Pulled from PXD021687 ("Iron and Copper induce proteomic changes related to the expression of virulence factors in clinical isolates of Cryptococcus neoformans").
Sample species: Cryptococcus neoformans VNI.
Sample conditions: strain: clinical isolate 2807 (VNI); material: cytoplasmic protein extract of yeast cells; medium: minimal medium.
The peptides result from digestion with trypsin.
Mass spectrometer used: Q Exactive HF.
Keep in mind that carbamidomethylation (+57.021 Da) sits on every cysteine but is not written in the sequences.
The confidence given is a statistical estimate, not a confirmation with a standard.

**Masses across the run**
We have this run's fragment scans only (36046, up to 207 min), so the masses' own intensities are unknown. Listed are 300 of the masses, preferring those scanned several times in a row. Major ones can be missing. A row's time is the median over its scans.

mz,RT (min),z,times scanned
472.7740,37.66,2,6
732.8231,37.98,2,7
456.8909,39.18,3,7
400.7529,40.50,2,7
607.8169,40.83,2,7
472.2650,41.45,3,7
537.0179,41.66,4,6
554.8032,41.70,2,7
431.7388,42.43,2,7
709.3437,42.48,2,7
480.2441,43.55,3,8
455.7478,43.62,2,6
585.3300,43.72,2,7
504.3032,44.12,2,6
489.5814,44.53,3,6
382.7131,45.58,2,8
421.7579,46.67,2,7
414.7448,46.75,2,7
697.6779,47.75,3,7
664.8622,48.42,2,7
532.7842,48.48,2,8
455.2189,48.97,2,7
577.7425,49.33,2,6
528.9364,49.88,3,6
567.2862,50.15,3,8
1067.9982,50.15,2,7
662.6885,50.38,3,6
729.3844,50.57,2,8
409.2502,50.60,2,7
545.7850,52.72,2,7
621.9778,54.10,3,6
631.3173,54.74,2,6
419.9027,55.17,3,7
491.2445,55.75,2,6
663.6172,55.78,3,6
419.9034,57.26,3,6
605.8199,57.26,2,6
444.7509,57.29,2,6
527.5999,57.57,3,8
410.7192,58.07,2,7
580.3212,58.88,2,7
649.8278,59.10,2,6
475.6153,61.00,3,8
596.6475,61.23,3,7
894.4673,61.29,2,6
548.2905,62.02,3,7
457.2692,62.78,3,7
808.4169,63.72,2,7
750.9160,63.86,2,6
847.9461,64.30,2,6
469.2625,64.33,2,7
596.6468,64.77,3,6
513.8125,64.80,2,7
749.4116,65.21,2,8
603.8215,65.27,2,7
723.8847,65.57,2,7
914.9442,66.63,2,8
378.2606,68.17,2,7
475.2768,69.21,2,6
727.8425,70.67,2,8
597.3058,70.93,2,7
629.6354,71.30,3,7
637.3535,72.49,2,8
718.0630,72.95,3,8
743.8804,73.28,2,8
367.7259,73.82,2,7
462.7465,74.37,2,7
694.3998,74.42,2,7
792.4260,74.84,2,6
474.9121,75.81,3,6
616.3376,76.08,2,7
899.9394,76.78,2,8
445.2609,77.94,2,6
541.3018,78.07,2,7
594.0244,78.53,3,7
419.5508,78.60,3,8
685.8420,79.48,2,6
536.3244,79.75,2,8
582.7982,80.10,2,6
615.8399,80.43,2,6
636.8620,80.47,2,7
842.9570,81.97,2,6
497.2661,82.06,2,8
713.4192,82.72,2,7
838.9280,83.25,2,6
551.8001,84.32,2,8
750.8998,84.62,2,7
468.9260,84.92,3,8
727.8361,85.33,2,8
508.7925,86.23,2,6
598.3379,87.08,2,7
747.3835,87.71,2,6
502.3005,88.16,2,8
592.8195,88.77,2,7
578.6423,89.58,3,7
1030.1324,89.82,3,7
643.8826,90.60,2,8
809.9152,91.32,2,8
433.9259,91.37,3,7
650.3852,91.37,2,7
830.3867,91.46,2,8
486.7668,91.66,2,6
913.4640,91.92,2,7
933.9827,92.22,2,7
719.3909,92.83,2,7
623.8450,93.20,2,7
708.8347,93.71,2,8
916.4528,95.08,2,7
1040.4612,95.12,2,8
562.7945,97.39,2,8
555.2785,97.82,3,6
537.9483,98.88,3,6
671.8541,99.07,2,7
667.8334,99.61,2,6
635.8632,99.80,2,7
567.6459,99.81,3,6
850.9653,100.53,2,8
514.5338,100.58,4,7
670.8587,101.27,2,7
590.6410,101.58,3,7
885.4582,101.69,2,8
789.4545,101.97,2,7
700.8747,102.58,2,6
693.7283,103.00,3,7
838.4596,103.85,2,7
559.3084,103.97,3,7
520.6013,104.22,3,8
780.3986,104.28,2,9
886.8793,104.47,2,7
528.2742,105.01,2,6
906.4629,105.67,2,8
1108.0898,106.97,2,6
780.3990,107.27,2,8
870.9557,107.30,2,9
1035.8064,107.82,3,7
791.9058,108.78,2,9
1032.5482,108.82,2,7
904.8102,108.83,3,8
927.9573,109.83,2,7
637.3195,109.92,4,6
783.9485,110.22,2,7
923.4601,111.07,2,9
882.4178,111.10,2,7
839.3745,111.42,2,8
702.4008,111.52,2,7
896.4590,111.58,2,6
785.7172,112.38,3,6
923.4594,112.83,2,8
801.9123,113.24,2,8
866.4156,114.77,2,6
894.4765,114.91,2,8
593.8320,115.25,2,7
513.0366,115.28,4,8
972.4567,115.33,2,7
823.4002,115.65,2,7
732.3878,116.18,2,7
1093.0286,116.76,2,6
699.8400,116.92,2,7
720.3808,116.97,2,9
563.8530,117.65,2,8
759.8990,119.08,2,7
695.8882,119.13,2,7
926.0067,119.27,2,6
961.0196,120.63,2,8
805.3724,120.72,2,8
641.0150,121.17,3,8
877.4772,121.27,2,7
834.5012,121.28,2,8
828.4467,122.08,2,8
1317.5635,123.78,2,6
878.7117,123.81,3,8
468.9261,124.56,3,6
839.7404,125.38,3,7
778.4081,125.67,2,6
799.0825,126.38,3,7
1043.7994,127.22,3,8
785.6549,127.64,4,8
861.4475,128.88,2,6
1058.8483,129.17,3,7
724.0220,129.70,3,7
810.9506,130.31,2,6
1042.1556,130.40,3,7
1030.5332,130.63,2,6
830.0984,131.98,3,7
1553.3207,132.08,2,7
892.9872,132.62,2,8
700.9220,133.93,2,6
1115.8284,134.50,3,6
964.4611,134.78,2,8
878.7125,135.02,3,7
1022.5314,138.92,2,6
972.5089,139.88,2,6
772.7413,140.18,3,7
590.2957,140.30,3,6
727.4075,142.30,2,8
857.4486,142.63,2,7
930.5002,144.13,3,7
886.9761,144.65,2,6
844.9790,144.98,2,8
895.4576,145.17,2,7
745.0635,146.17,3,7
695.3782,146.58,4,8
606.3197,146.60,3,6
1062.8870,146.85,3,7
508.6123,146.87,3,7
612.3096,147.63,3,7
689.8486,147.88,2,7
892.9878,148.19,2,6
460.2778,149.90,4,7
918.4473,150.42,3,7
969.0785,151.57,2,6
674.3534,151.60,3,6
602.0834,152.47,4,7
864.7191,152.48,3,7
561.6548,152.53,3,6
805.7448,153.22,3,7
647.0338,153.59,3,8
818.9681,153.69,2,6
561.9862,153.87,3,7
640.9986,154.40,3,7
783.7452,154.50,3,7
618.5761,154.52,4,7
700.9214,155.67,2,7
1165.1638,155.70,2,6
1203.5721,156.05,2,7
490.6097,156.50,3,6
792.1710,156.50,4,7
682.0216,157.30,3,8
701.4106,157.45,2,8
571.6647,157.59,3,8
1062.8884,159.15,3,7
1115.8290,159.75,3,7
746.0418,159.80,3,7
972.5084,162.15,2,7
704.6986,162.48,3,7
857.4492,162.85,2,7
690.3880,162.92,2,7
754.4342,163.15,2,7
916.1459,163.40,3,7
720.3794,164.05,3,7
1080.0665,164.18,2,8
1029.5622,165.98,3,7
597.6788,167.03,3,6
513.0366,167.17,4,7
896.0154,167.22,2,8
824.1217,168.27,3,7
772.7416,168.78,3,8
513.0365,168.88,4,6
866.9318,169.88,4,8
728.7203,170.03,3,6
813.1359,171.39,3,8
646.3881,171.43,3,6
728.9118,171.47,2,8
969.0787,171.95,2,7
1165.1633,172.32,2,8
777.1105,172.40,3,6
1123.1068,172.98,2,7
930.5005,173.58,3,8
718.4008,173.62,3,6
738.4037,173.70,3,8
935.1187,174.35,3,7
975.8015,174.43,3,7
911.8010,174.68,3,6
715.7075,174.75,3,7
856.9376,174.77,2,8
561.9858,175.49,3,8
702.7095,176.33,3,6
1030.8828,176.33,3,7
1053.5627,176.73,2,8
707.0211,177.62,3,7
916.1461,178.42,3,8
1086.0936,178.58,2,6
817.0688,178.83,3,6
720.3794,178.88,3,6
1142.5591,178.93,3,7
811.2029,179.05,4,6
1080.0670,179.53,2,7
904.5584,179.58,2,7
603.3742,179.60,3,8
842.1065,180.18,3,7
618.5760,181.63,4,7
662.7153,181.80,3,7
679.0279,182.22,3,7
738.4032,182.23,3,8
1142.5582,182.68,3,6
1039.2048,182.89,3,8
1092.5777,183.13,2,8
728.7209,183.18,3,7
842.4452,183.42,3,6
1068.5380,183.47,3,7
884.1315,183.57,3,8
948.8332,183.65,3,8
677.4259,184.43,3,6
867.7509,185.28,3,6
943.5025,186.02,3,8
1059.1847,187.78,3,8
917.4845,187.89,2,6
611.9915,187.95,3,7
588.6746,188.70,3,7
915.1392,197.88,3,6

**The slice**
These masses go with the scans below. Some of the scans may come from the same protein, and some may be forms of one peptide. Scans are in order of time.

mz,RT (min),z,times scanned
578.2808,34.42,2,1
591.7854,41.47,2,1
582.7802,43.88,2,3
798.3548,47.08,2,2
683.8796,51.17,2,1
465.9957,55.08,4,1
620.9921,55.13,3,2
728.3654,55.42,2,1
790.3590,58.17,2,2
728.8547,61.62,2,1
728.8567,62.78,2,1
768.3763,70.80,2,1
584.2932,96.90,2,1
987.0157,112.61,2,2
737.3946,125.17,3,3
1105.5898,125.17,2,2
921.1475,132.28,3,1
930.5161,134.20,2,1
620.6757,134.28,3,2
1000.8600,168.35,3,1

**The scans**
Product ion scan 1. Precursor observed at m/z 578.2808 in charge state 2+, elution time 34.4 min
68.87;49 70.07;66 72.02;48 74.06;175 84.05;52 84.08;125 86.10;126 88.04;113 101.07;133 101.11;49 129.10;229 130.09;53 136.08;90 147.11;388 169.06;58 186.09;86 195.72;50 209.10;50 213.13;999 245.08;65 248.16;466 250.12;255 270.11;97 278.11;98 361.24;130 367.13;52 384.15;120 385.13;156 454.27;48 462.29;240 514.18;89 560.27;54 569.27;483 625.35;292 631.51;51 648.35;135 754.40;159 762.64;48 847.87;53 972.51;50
Interpretation: QGTDEYTITK
Reliability: confident
Lower-ranked matches: none
Marked peaks: 147.11 [y1], 248.16 [y2], 361.24 [y3], 462.29 [y4], 625.35 [y5], 754.40 [y6], 186.09 [b2], 129.10 [y1-H2O], 130.09 [y1-NH3], 169.06 [b2-NH3], 270.11 [b3-NH3], 384.15 [b4-H2O], 385.13 [b4-NH3], 514.18 [b5-NH3], 101.07 [a1], 569.27 [precursor-H2O++], 245.08 [DE internal], 74.06 [Imm-T], 84.05 [Imm-E-H2O], 84.08 [Imm-K-NH3], 86.10 [Imm-L/I], 88.04 [Imm-D], 101.11 [Imm-K], 136.08 [Imm-Y]

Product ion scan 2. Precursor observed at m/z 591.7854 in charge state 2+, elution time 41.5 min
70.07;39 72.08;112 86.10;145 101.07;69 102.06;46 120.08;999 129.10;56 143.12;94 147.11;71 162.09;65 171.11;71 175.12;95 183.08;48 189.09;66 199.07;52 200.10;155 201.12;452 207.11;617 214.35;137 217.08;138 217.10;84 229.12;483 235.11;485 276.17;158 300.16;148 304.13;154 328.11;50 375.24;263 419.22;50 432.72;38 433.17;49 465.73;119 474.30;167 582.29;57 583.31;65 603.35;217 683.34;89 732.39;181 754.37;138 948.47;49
Interpretation: FSSEEEVVTR
Reliability: confident
Lower-ranked matches: none
Marked peaks: 175.12 [y1], 276.17 [y2], 375.24 [y3], 474.30 [y4], 603.35 [y5], 732.39 [y6], 948.47 [y8], 235.11 [b2], 465.73 [y8-H2O++], 217.10 [b2-H2O], 304.13 [b3-H2O], 433.17 [b4-H2O], 207.11 [a2], 189.09 [SE-CO internal], 199.07 [SE-H2O internal], 201.12 [VT internal], 217.08 [SE internal], 229.12 [EV internal], 72.08 [Imm-V], 102.06 [Imm-E], 120.08 [Imm-F]

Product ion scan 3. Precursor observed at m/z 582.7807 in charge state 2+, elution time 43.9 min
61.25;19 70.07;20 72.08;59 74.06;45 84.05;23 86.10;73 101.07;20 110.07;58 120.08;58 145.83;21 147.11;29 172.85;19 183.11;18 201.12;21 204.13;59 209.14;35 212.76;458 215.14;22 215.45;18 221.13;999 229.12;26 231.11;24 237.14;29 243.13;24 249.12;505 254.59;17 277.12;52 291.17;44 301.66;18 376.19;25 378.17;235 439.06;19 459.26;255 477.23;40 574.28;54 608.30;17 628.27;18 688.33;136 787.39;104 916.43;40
Interpretation: TFEVNDPASGK
Reliability: confident
Lower-ranked matches: none
Marked peaks: 147.11 [y1], 204.13 [y2], 291.17 [y3], 459.26 [y5], 574.28 [y6], 688.33 [y7], 787.39 [y8], 916.43 [y9], 249.12 [b2], 378.17 [b3], 477.23 [b4], 231.11 [b2-H2O], 74.06 [a1], 221.13 [a2], 201.12 [EV-CO internal], 229.12 [EV internal], 277.12 [FE internal], 376.19 [FEV internal], 70.07 [Imm-P], 72.08 [Imm-V], 84.05 [Imm-E-H2O], 120.08 [Imm-F]

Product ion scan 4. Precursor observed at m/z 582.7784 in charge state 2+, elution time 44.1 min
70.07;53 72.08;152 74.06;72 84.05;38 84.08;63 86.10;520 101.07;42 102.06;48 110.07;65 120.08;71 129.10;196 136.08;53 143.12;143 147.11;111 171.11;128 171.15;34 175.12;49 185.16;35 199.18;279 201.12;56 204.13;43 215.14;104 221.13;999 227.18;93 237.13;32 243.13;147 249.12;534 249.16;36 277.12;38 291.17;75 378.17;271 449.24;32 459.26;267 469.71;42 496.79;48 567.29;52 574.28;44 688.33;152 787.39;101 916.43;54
The same precursor as scan 3 and at about the same time. The peaks in common include scan 3's y1, y2, y3, y5, y6, y7, y8 and y9.
Interpretation: TFEVNDPASGK
Reliability: confident
Lower-ranked matches: none
Marked peaks: 147.11 [y1], 204.13 [y2], 291.17 [y3], 459.26 [y5], 574.28 [y6], 688.33 [y7], 787.39 [y8], 916.43 [y9], 249.12 [b2], 378.17 [b3], 129.10 [y1-H2O], 74.06 [a1], 221.13 [a2], 277.12 [FE internal], 70.07 [Imm-P], 72.08 [Imm-V], 84.05 [Imm-E-H2O], 84.08 [Imm-K-NH3], 102.06 [Imm-E], 120.08 [Imm-F]

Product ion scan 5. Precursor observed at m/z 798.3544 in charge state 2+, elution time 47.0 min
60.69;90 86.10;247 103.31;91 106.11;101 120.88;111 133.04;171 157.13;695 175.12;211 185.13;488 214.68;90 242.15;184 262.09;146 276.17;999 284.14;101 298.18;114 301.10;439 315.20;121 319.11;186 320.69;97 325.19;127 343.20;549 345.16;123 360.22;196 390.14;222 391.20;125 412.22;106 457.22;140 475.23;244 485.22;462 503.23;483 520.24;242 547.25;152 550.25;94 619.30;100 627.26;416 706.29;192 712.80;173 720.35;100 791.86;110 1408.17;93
Interpretation: AIGTCPEM(ox)TVEDTR
Reliability: confident
Lower-ranked matches: none
Marked peaks: 175.12 [y1], 276.17 [y2], 391.20 [y3], 520.24 [y4], 619.30 [y5], 720.35 [y6], 547.25 [y9++], 627.26 [y10++], 706.29 [y12++], 185.13 [b2], 242.15 [b3], 343.20 [b4], 503.23 [b5], 325.19 [b4-H2O], 485.22 [b5-H2O], 157.13 [a2], 315.20 [a4], 475.23 [a5], 262.09 [TC internal], 301.10 [GTC-H2O internal], 319.11 [GTC internal], 86.10 [Imm-L/I], 133.04 [Imm-C(cam)]

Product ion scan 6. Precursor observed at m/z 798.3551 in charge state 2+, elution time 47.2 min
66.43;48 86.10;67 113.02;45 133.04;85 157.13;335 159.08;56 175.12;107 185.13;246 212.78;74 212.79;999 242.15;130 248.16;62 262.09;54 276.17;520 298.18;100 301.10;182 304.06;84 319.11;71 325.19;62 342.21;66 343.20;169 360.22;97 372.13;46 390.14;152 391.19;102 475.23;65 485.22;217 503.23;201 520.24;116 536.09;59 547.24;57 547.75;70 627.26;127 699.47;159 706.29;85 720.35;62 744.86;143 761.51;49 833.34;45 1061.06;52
Same precursor as scan 5 and at about the same time. Recurring here: that scan's y1, y2, y3, y4, y6, y9++, y10++ and y12++.
Interpretation: AIGTCPEM(ox)TVEDTR
Reliability: confident
Lower-ranked matches: none
Marked peaks: 175.12 [y1], 276.17 [y2], 391.19 [y3], 520.24 [y4], 720.35 [y6], 547.24 [y9++], 627.26 [y10++], 706.29 [y12++], 185.13 [b2], 242.15 [b3], 343.20 [b4], 503.23 [b5], 325.19 [b4-H2O], 485.22 [b5-H2O], 157.13 [a2], 475.23 [a5], 159.08 [GT internal], 262.09 [TC internal], 301.10 [GTC-H2O internal], 319.11 [GTC internal], 86.10 [Imm-L/I], 133.04 [Imm-C(cam)], 547.75 [y9++ isotope]

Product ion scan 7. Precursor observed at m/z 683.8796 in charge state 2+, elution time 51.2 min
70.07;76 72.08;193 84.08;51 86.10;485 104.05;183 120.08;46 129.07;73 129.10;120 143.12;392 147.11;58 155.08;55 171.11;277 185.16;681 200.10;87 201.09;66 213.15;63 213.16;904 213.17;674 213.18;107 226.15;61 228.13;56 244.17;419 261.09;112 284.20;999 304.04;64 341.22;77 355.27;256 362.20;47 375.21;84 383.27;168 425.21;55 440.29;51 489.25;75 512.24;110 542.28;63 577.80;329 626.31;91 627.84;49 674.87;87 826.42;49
Interpretation: LVAVGTSLHNMPK
Reliability: confident
Lower-ranked matches: none
Marked peaks: 147.11 [y1], 244.17 [y2], 375.21 [y3], 489.25 [y4], 626.31 [y5], 826.42 [y7], 542.28 [y10++], 577.80 [y11++], 213.16 [b2], 284.20 [b3], 383.27 [b4], 440.29 [b5], 129.10 [y1-H2O], 226.15 [y2-H2O], 185.16 [a2], 355.27 [a4], 674.87 [precursor-H2O++], 143.12 [VA-CO internal], 171.11 [VA internal], 228.13 [AVG internal], 70.07 [Imm-P], 72.08 [Imm-V], 84.08 [Imm-K-NH3], 86.10 [Imm-L/I], 104.05 [Imm-M]

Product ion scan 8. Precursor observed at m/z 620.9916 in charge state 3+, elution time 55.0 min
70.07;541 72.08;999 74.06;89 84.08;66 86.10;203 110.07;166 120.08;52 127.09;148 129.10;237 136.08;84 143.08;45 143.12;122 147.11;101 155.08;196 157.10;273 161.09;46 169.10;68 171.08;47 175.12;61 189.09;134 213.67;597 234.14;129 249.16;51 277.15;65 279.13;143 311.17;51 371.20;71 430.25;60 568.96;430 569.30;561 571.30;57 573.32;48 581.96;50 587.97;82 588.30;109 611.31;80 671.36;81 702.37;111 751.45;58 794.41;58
Interpretation: VGPGFEEGVTHGPLIHSK
Reliability: fairly confident
Lower-ranked matches: none
Marked peaks: 147.11 [y1], 74.06 [y1++], 234.14 [y2], 371.20 [y3], 751.45 [y7], 573.32 [y11++], 702.37 [y13++], 568.96 [y16+++], 587.97 [y17+++], 157.10 [b2], 311.17 [b4], 129.10 [a2], 127.09 [GP-CO internal], 155.08 [GP internal], 70.07 [Imm-P], 72.08 [Imm-V], 84.08 [Imm-K-NH3], 86.10 [Imm-L/I], 110.07 [Imm-H], 120.08 [Imm-F], 569.30 [y16+++ isotope], 588.30 [y17+++ isotope]

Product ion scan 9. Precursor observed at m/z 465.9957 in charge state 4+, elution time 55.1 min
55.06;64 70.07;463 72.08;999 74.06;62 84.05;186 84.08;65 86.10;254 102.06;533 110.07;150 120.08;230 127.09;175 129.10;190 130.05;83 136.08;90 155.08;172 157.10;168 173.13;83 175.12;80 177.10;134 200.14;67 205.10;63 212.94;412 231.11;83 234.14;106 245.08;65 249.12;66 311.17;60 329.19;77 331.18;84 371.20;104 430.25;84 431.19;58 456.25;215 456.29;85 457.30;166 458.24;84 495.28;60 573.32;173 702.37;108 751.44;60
The same neutral mass as scan 8, in a different charge state and at about the same time. The peaks in common include scan 8's b2, b4, y1++, y2, y3, y7, y11++ and y13++.
Interpretation: VGPGFEEGVTHGPLIHSK
Reliability: confident
Lower-ranked matches: none
Marked peaks: 74.06 [y1++], 234.14 [y2], 371.20 [y3], 751.44 [y7], 495.28 [y9++], 573.32 [y11++], 702.37 [y13++], 157.10 [b2], 311.17 [b4], 458.24 [b5], 177.10 [y3-H2O++], 129.10 [a2], 430.25 [a5], 127.09 [GP-CO internal], 155.08 [GP internal], 205.10 [GF internal], 431.19 [PGFE internal], 70.07 [Imm-P], 72.08 [Imm-V], 84.05 [Imm-E-H2O], 84.08 [Imm-K-NH3], 86.10 [Imm-L/I], 102.06 [Imm-E], 110.07 [Imm-H], 120.08 [Imm-F]

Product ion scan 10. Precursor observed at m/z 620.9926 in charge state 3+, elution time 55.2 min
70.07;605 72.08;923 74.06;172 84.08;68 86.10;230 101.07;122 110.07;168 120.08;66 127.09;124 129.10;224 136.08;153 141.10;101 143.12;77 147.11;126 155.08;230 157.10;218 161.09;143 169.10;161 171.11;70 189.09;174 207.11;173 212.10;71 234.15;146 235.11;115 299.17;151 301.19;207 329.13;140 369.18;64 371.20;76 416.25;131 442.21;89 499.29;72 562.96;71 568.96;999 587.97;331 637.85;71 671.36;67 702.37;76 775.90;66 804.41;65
The same neutral mass as scan 9, in a different charge state and at about the same time. The peaks in common include that scan's b2, y1++, y2, y3 and y13++.
Interpretation: VGPGFEEGVTHGPLIHSK
Reliability: fairly confident
Lower-ranked matches: none
Marked peaks: 147.11 [y1], 74.06 [y1++], 234.15 [y2], 371.20 [y3], 637.85 [y12++], 702.37 [y13++], 775.90 [y14++], 804.41 [y15++], 568.96 [y16+++], 587.97 [y17+++], 157.10 [b2], 129.10 [a2], 127.09 [GP-CO internal], 155.08 [GP internal], 212.10 [GPG internal], 70.07 [Imm-P], 72.08 [Imm-V], 84.08 [Imm-K-NH3], 86.10 [Imm-L/I], 110.07 [Imm-H], 120.08 [Imm-F]

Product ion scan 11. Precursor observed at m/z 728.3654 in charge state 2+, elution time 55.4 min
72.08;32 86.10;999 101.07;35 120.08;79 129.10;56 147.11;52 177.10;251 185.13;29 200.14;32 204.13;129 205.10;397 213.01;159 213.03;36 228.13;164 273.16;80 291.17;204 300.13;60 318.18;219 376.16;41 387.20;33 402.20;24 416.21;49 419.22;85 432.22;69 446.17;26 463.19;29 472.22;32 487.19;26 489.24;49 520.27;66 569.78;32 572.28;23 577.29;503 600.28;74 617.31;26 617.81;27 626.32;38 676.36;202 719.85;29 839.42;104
Interpretation: GFINGQYVGTQSGK
Reliability: confident
Lower-ranked matches: none
Marked peaks: 147.11 [y1], 204.13 [y2], 291.17 [y3], 419.22 [y4], 520.27 [y5], 577.29 [y6], 676.36 [y7], 839.42 [y8], 569.78 [y11++], 626.32 [y12++], 205.10 [b2], 318.18 [b3], 432.22 [b4], 489.24 [b5], 617.31 [b6], 129.10 [y1-H2O], 402.20 [y4-NH3], 617.81 [y12-NH3++], 472.22 [b5-NH3], 600.28 [b6-NH3], 177.10 [a2], 719.85 [precursor-NH3++], 200.14 [IN-CO internal], 228.13 [IN internal], 300.13 [NGQ internal], 463.19 [NGQY internal], 72.08 [Imm-V], 86.10 [Imm-L/I], 101.07 [Imm-Q], 120.08 [Imm-F]

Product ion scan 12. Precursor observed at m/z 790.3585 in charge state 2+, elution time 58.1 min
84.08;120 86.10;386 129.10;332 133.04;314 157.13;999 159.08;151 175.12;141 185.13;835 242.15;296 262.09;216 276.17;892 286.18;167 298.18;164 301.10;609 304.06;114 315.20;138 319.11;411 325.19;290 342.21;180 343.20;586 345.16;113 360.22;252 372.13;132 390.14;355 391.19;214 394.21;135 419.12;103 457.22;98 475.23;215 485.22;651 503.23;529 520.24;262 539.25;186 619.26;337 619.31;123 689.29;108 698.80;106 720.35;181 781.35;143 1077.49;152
Against scan 5, the neutral mass is about 15.99 Da lighter. The peaks in common include scan 5's b4, b5, y1, y2, y3, y4, y5 and y6. Moved by the same mass, divided by the ion's charge: scan 5's y9++ to 539.25, y10++ to 619.26.
Interpretation: AIGTCPEMTVEDTR
Reliability: confident
Lower-ranked matches: none
Marked peaks: 175.12 [y1], 276.17 [y2], 391.19 [y3], 520.24 [y4], 619.31 [y5], 720.35 [y6], 1077.49 [y9], 539.25 [y9++], 619.26 [y10++], 185.13 [b2], 242.15 [b3], 343.20 [b4], 503.23 [b5], 689.29 [y12-H2O++], 325.19 [b4-H2O], 485.22 [b5-H2O], 157.13 [a2], 315.20 [a4], 475.23 [a5], 781.35 [precursor-H2O++], 159.08 [GT internal], 262.09 [TC internal], 301.10 [GTC-H2O internal], 319.11 [GTC internal], 86.10 [Imm-L/I], 133.04 [Imm-C(cam)]

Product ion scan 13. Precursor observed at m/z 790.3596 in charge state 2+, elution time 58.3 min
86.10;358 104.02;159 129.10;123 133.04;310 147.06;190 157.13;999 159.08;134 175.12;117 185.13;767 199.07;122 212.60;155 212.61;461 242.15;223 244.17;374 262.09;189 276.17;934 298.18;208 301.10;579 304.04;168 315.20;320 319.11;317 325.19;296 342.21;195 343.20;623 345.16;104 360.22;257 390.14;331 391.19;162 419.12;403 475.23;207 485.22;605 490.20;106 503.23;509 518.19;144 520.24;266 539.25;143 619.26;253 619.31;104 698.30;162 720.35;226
The same precursor as scan 12 and at about the same time. The peaks in common include scan 12's y1, y2, y3, y4, y5, y6, y9++ and y10++.
Interpretation: AIGTCPEMTVEDTR
Reliability: confident
Lower-ranked matches: none
Marked peaks: 175.12 [y1], 276.17 [y2], 391.19 [y3], 520.24 [y4], 619.31 [y5], 720.35 [y6], 539.25 [y9++], 619.26 [y10++], 698.30 [y12++], 185.13 [b2], 242.15 [b3], 343.20 [b4], 503.23 [b5], 325.19 [b4-H2O], 485.22 [b5-H2O], 157.13 [a2], 315.20 [a4], 475.23 [a5], 159.08 [GT internal], 262.09 [TC internal], 301.10 [GTC-H2O internal], 319.11 [GTC internal], 86.10 [Imm-L/I], 133.04 [Imm-C(cam)]

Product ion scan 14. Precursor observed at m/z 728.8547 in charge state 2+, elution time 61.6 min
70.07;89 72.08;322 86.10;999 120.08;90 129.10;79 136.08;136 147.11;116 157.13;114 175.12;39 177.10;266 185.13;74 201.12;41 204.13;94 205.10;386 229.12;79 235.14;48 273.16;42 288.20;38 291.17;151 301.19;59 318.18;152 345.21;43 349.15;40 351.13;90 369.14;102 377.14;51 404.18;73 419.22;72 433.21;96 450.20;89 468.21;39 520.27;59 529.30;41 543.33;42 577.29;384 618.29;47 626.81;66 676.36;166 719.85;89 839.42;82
Relative to scan 11, this peptide measures about 0.98 Da heavier. Recurring here: that scan's y1, y2, y3, y4, y5, y6, y7 and y8. Moved by the same mass, divided by the ion's charge: that scan's b4 to 433.21, b6 to 618.29, y12++ to 626.81.
Interpretation: GFIN(deam)GQYVGTQSGK
Reliability: confident
Lower-ranked matches: none
Marked peaks: 147.11 [y1], 204.13 [y2], 291.17 [y3], 419.22 [y4], 520.27 [y5], 577.29 [y6], 676.36 [y7], 839.42 [y8], 626.81 [y12++], 205.10 [b2], 318.18 [b3], 433.21 [b4], 618.29 [b6], 129.10 [y1-H2O], 273.16 [y3-H2O], 177.10 [a2], 719.85 [precursor-H2O++], 201.12 [IN(deam)-CO internal], 229.12 [IN(deam) internal], 349.15 [GQY internal], 72.08 [Imm-V], 86.10 [Imm-L/I], 120.08 [Imm-F], 136.08 [Imm-Y]

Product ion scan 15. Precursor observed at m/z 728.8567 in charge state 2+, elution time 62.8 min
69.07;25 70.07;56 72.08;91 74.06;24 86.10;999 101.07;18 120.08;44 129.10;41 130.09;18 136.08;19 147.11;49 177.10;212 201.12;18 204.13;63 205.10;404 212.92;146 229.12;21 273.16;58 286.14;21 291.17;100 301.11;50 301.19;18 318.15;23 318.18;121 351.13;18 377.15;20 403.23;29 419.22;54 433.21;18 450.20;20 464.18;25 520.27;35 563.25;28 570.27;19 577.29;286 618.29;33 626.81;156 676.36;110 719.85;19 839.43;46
The same precursor as scan 14. Shared peaks include scan 14's y2, y3, y4, y5, y6, y7, y8 and y12++.
Interpretation: GFIN(deam)GQYVGTQSGK
Reliability: confident
Lower-ranked matches: none
Marked peaks: 147.11 [y1], 204.13 [y2], 291.17 [y3], 419.22 [y4], 520.27 [y5], 577.29 [y6], 676.36 [y7], 839.43 [y8], 570.27 [y11++], 626.81 [y12++], 205.10 [b2], 318.18 [b3], 433.21 [b4], 618.29 [b6], 129.10 [y1-H2O], 130.09 [y1-NH3], 273.16 [y3-H2O], 177.10 [a2], 719.85 [precursor-H2O++], 201.12 [IN(deam)-CO internal], 229.12 [IN(deam) internal], 286.14 [IN(deam)G internal], 301.11 [N(deam)GQ internal], 464.18 [N(deam)GQY internal], 72.08 [Imm-V], 74.06 [Imm-T], 86.10 [Imm-L/I], 101.07 [Imm-Q], 120.08 [Imm-F], 136.08 [Imm-Y]

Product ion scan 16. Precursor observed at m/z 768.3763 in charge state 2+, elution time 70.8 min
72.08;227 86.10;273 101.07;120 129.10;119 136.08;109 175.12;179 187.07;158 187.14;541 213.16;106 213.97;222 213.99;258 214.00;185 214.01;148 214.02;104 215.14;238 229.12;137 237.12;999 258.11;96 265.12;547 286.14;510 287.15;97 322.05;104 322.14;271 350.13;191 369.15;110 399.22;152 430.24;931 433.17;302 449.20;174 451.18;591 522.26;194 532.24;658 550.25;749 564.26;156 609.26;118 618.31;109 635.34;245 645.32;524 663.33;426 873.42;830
Interpretation: TYGEVIPCSVPGTR
Reliability: confident
Lower-ranked matches: none
Marked peaks: 175.12 [y1], 430.24 [y4], 873.42 [y8], 265.12 [b2], 322.14 [b3], 451.18 [b4], 550.25 [b5], 663.33 [b6], 433.17 [b4-H2O], 532.24 [b5-H2O], 645.32 [b6-H2O], 237.12 [a2], 522.26 [a5], 635.34 [a6], 187.07 [GE internal], 213.16 [VI internal], 229.12 [EV internal], 286.14 [GEV internal], 350.13 [YGE internal], 399.22 [GEVI internal], 449.20 [YGEV internal], 72.08 [Imm-V], 86.10 [Imm-L/I], 136.08 [Imm-Y]

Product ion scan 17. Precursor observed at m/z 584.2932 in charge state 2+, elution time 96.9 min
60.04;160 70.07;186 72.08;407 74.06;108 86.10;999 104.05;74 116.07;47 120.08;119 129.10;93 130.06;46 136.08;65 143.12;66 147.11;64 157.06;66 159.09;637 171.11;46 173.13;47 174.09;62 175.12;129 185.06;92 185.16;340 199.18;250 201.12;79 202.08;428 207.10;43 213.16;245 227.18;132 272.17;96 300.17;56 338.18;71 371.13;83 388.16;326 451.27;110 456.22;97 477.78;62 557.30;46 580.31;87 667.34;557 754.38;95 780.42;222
Interpretation: SNWLSELYR
Reliability: confident
Lower-ranked matches: none
Marked peaks: 175.12 [y1], 338.18 [y2], 451.27 [y3], 580.31 [y4], 667.34 [y5], 780.42 [y6], 202.08 [b2], 388.16 [b3], 185.06 [b2-NH3], 371.13 [b3-NH3], 60.04 [a1], 174.09 [a2], 173.13 [LS-CO internal], 201.12 [LS internal], 272.17 [WL-CO internal], 300.17 [WL internal], 86.10 [Imm-L/I], 136.08 [Imm-Y], 159.09 [Imm-W]

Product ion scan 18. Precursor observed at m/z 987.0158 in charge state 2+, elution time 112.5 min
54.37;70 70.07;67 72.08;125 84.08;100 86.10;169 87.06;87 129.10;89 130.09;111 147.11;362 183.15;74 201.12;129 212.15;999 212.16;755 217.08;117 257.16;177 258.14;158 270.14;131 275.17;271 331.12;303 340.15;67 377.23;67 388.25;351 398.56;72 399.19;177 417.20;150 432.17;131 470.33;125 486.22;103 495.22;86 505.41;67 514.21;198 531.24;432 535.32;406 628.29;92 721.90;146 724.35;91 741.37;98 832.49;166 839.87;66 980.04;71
Interpretation: VTSENPLGLDDPSLFIQK
Reliability: confident
Lower-ranked matches: none
Marked peaks: 147.11 [y1], 275.17 [y2], 388.25 [y3], 535.32 [y4], 832.49 [y7], 721.90 [y13++], 201.12 [b2], 417.20 [b4], 531.24 [b5], 628.29 [b6], 741.37 [b7], 129.10 [y1-H2O], 130.09 [y1-NH3], 257.16 [y2-H2O], 258.14 [y2-NH3], 270.14 [b3-H2O], 399.19 [b4-H2O], 514.21 [b5-NH3], 724.35 [b7-NH3], 217.08 [SE internal], 331.12 [SEN internal], 432.17 [TSEN internal], 70.07 [Imm-P], 72.08 [Imm-V], 84.08 [Imm-K-NH3], 86.10 [Imm-L/I], 87.06 [Imm-N]

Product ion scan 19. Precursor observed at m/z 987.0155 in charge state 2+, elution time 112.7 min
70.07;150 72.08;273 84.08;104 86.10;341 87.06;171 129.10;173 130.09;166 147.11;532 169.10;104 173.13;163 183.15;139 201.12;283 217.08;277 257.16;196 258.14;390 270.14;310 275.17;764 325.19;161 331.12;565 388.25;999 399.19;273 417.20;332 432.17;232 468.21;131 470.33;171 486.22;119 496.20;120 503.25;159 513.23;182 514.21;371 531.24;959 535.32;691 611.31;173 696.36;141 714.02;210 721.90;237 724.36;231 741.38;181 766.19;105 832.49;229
Same precursor as scan 18 and at about the same time. Shared peaks include scan 18's b5, b7, y1, y2, y3, y4, y7 and y13++.
Interpretation: VTSENPLGLDDPSLFIQK
Reliability: confident
Lower-ranked matches: none
Marked peaks: 147.11 [y1], 275.17 [y2], 388.25 [y3], 535.32 [y4], 832.49 [y7], 721.90 [y13++], 201.12 [b2], 417.20 [b4], 531.24 [b5], 741.38 [b7], 129.10 [y1-H2O], 130.09 [y1-NH3], 257.16 [y2-H2O], 258.14 [y2-NH3], 270.14 [b3-H2O], 399.19 [b4-H2O], 513.23 [b5-H2O], 514.21 [b5-NH3], 724.36 [b7-NH3], 173.13 [a2], 503.25 [a5], 217.08 [SE internal], 325.19 [NPL internal], 331.12 [SEN internal], 432.17 [TSEN internal], 611.31 [PLGLDD internal], 70.07 [Imm-P], 72.08 [Imm-V], 84.08 [Imm-K-NH3], 86.10 [Imm-L/I], 87.06 [Imm-N]

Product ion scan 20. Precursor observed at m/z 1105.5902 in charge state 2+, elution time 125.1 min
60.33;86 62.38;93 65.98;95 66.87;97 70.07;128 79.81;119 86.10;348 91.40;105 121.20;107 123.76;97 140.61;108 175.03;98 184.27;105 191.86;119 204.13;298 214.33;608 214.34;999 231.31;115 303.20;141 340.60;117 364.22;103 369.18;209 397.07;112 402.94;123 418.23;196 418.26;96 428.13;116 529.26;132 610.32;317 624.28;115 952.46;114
Interpretation: AGIPDGVINVITTDANLQDVGK
Reliability: tentative
Lower-ranked matches: none
Marked peaks: 204.13 [y2], 303.20 [y3], 418.23 [y4], 610.32 [b7], 529.26 [y5-NH3], 369.18 [PDGV internal], 70.07 [Imm-P], 86.10 [Imm-L/I]

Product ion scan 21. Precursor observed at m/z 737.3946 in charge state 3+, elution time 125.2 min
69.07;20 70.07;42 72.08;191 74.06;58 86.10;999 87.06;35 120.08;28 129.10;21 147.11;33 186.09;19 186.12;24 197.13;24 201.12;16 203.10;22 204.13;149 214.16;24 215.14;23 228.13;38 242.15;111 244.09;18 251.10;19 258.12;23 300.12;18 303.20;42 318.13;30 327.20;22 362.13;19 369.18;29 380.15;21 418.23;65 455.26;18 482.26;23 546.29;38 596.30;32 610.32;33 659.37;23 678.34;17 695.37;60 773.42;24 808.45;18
Interpretation: AGIPDGVINVITTDANLQDVGK
Reliability: fairly confident
Lower-ranked matches: none
Marked peaks: 147.11 [y1], 74.06 [y1++], 204.13 [y2], 303.20 [y3], 418.23 [y4], 546.29 [y5], 659.37 [y6], 773.42 [y7], 242.15 [b3], 610.32 [b7], 129.10 [y1-H2O], 186.12 [y2-H2O], 214.16 [a3], 186.09 [AN internal], 197.13 [IT-H2O internal], 203.10 [TT internal], 215.14 [IT internal], 228.13 [IN internal], 244.09 [QD internal], 300.12 [TTD-H2O internal], 318.13 [TTD internal], 327.20 [VIN internal], 369.18 [PDGV internal], 482.26 [PDGVI internal], 596.30 [PDGVIN internal], 70.07 [Imm-P], 72.08 [Imm-V], 86.10 [Imm-L/I], 87.06 [Imm-N]

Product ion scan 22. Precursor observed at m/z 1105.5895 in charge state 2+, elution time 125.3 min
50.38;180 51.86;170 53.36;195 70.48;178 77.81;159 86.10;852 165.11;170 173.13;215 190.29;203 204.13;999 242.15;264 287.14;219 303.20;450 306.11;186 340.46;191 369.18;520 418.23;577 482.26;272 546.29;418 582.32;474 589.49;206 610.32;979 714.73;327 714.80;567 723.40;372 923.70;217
The same neutral mass as scan 21, in a different charge state and at about the same time. Shared peaks include scan 21's b3, b7, y2, y3, y4 and y5.
Interpretation: AGIPDGVINVITTDANLQDVGK
Reliability: fairly confident
Lower-ranked matches: none
Marked peaks: 204.13 [y2], 303.20 [y3], 418.23 [y4], 546.29 [y5], 242.15 [b3], 610.32 [b7], 723.40 [b8], 582.32 [a7], 369.18 [PDGV internal], 482.26 [PDGVI internal], 86.10 [Imm-L/I]

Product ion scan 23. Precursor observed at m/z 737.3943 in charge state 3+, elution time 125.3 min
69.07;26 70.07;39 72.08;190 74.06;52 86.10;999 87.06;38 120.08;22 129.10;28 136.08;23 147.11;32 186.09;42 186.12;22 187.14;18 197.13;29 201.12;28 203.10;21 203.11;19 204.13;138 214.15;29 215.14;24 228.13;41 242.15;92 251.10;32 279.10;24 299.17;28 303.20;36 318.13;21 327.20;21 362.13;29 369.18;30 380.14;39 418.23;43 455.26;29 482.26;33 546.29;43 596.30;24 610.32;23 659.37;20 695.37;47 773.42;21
Same precursor as scan 21 and at about the same time. Recurring here: that scan's y1, y1++, y2, y3, y4, y5, y6 and y7.
Interpretation: AGIPDGVINVITTDANLQDVGK
Reliability: fairly confident
Lower-ranked matches: none
Marked peaks: 147.11 [y1], 74.06 [y1++], 204.13 [y2], 303.20 [y3], 418.23 [y4], 546.29 [y5], 659.37 [y6], 773.42 [y7], 242.15 [b3], 610.32 [b7], 129.10 [y1-H2O], 186.12 [y2-H2O], 214.15 [a3], 186.09 [AN internal], 187.14 [IT-CO internal], 197.13 [IT-H2O internal], 203.10 [TT internal], 215.14 [IT internal], 228.13 [IN internal], 299.17 [ANL internal], 318.13 [TTD internal], 327.20 [VIN internal], 369.18 [PDGV internal], 482.26 [PDGVI internal], 596.30 [PDGVIN internal], 70.07 [Imm-P], 72.08 [Imm-V], 86.10 [Imm-L/I], 87.06 [Imm-N]

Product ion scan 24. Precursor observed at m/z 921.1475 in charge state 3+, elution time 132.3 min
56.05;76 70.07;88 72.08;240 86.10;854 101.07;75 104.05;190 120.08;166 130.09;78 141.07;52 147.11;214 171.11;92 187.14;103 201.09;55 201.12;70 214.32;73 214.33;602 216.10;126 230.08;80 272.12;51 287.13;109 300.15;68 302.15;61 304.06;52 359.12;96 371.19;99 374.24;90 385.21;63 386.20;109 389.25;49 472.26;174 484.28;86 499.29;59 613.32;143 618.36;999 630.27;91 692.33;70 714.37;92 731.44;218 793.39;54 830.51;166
Interpretation: VAEALETGMVGANTGMISQAVIPFGGIK
Reliability: fairly confident
Lower-ranked matches: none
Marked peaks: 147.11 [y1], 374.24 [y4], 618.36 [y6], 731.44 [y7], 830.51 [y8], 171.11 [b2], 300.15 [b3], 371.19 [b4], 484.28 [b5], 613.32 [b6], 714.37 [b7], 130.09 [y1-NH3], 201.09 [AE internal], 201.12 [IS internal], 216.10 [NT internal], 272.12 [AEA internal], 287.13 [ANT internal], 302.15 [GMI internal], 385.21 [AEAL internal], 386.20 [SQAV internal], 472.26 [PFGGI internal], 70.07 [Imm-P], 72.08 [Imm-V], 86.10 [Imm-L/I], 101.07 [Imm-Q], 104.05 [Imm-M], 120.08 [Imm-F]

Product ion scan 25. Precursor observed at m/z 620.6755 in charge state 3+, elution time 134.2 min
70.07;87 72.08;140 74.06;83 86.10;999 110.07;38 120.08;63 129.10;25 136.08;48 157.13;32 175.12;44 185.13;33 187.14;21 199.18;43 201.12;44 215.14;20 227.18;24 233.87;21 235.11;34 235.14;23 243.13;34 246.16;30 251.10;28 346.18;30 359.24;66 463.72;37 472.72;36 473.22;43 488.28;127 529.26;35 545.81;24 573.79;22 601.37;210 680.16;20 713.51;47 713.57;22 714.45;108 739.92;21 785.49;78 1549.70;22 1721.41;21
Interpretation: TPSETPFTTLAIIELAR
Reliability: fairly confident
Lower-ranked matches: none
Marked peaks: 175.12 [y1], 246.16 [y2], 359.24 [y3], 488.28 [y4], 601.37 [y5], 714.45 [y6], 785.49 [y7], 74.06 [a1], 157.13 [LA-CO internal], 185.13 [LA internal], 187.14 [TL-CO internal], 199.18 [II-CO internal], 215.14 [TL internal], 227.18 [II internal], 243.13 [IE internal], 346.18 [TPF internal], 70.07 [Imm-P], 86.10 [Imm-L/I], 120.08 [Imm-F]

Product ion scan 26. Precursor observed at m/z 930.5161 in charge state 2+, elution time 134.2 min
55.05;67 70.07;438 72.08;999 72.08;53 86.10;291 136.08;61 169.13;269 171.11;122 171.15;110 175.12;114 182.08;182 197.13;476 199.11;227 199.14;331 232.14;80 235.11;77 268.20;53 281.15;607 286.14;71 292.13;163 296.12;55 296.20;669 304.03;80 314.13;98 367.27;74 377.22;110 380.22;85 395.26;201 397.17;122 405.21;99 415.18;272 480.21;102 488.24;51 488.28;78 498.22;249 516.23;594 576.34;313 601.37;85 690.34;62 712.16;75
Same neutral mass as scan 25, at another charge and at about the same time. The peaks in common include that scan's y1, y4 and y5.
Interpretation: TPSETPFTTLAIIELAR
Reliability: fairly confident
Lower-ranked matches: none
Marked peaks: 175.12 [y1], 488.28 [y4], 601.37 [y5], 199.11 [b2], 286.14 [b3], 415.18 [b4], 516.23 [b5], 397.17 [b4-H2O], 498.22 [b5-H2O], 171.11 [a2], 488.24 [a5], 296.12 [PSE-H2O internal], 314.13 [PSE internal], 70.07 [Imm-P], 86.10 [Imm-L/I]

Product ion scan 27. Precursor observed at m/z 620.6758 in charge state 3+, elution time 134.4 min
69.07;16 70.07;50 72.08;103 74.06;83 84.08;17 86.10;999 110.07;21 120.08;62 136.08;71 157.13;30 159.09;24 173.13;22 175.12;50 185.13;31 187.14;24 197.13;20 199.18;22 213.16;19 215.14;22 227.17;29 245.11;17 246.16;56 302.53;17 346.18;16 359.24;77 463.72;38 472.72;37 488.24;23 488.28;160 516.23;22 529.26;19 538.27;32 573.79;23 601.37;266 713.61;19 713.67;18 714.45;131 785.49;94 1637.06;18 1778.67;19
Same precursor as scan 25 and at about the same time. Recurring here: scan 25's y1, y2, y3, y4, y5, y6 and y7.
Interpretation: TPSETPFTTLAIIELAR
Reliability: confident
Lower-ranked matches: none
Marked peaks: 175.12 [y1], 246.16 [y2], 359.24 [y3], 488.28 [y4], 601.37 [y5], 714.45 [y6], 785.49 [y7], 516.23 [b5], 74.06 [a1], 157.13 [LA-CO internal], 185.13 [LA internal], 187.14 [TL-CO internal], 197.13 [TL-H2O internal], 199.18 [II-CO internal], 215.14 [TL internal], 227.17 [II internal], 346.18 [TPF internal], 70.07 [Imm-P], 86.10 [Imm-L/I], 120.08 [Imm-F]

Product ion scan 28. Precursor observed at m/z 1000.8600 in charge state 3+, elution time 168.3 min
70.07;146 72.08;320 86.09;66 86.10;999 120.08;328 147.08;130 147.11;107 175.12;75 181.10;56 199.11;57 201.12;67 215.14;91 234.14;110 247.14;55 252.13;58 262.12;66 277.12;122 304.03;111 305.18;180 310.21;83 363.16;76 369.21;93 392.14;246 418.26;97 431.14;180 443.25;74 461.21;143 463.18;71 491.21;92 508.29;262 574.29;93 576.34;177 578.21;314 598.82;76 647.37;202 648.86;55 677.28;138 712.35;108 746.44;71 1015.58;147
Interpretation: MSLELGGNAPLIVFEDADIPTAVAGTIASK
Reliability: fairly confident
Lower-ranked matches: none
Marked peaks: 147.11 [y1], 234.14 [y2], 305.18 [y3], 418.26 [y4], 576.34 [y6], 647.37 [y7], 746.44 [y8], 1015.58 [y11], 508.29 [y11++], 461.21 [b4], 574.29 [b5], 201.12 [y4-NH3++], 648.86 [y14-H2O++], 181.10 [PT-H2O internal], 199.11 [PT internal], 215.14 [TI internal], 247.14 [VF internal], 277.12 [FE internal], 369.21 [PTAV internal], 392.14 [FED internal], 431.14 [EDAD internal], 443.25 [SLEL internal], 463.18 [FEDA internal], 491.21 [VFED internal], 70.07 [Imm-P], 72.08 [Imm-V], 86.10 [Imm-L/I], 120.08 [Imm-F]

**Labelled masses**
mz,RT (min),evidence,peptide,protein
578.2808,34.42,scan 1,QGTDEYTITK,succinate-semialdehyde dehydrogenase [NAD(P)(+)] (J9VTS1)
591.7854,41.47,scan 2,FSSEEEVVTR,succinate-semialdehyde dehydrogenase [NAD(P)(+)] (J9VTS1)
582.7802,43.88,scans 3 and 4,TFEVNDPASGK,succinate-semialdehyde dehydrogenase [NAD(P)(+)] (J9VTS1)
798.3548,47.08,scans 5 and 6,AIGTCPEM(ox)TVEDTR,succinate-semialdehyde dehydrogenase [NAD(P)(+)] (J9VTS1)
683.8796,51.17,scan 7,LVAVGTSLHNMPK,succinate-semialdehyde dehydrogenase [NAD(P)(+)] (J9VTS1)
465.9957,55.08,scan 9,VGPGFEEGVTHGPLIHSK,succinate-semialdehyde dehydrogenase [NAD(P)(+)] (J9VTS1)
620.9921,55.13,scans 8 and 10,VGPGFEEGVTHGPLIHSK,succinate-semialdehyde dehydrogenase [NAD(P)(+)] (J9VTS1)
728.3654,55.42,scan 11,GFINGQYVGTQSGK,succinate-semialdehyde dehydrogenase [NAD(P)(+)] (J9VTS1)
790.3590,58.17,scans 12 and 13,AIGTCPEMTVEDTR,succinate-semialdehyde dehydrogenase [NAD(P)(+)] (J9VTS1)
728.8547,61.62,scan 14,GFIN(deam)GQYVGTQSGK,succinate-semialdehyde dehydrogenase [NAD(P)(+)] (J9VTS1)
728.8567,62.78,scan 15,GFIN(deam)GQYVGTQSGK,succinate-semialdehyde dehydrogenase [NAD(P)(+)] (J9VTS1)
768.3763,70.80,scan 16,TYGEVIPCSVPGTR,succinate-semialdehyde dehydrogenase [NAD(P)(+)] (J9VTS1)
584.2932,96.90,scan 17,SNWLSELYR,succinate-semialdehyde dehydrogenase [NAD(P)(+)] (J9VTS1)
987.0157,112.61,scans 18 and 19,VTSENPLGLDDPSLFIQK,succinate-semialdehyde dehydrogenase [NAD(P)(+)] (J9VTS1)
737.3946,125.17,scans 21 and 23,AGIPDGVINVITTDANLQDVGK,succinate-semialdehyde dehydrogenase [NAD(P)(+)] (J9VTS1)
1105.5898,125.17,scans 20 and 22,AGIPDGVINVITTDANLQDVGK,succinate-semialdehyde dehydrogenase [NAD(P)(+)] (J9VTS1)
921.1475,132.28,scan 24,VAEALETGMVGANTGMISQAVIPFGGIK,succinate-semialdehyde dehydrogenase [NAD(P)(+)] (J9VTS1)
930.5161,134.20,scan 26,TPSETPFTTLAIIELAR,succinate-semialdehyde dehydrogenase [NAD(P)(+)] (J9VTS1)
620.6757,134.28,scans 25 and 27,TPSETPFTTLAIIELAR,succinate-semialdehyde dehydrogenase [NAD(P)(+)] (J9VTS1)
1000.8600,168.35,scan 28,MSLELGGNAPLIVFEDADIPTAVAGTIASK,succinate-semialdehyde dehydrogenase [NAD(P)(+)] (J9VTS1)

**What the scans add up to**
- Scans 1, 2, 3, 4, 5, 6, 7, 8, 9, 10, 11, 12, 13, 14, 15, 16, 17, 18, 19, 21, 22, 23, 24, 25, 26, 27 and 28: 14 peptides of succinate-semialdehyde dehydrogenase [NAD(P)(+)] (CNAG_01027, J9VTS1). These scans cover residues 67-123, 145-153, 198-211, 253-269, 271-292, 326-355, 392-409, 469-478, 501-528 and 539-561 of its 561 residues. Scan 20 may belong here too.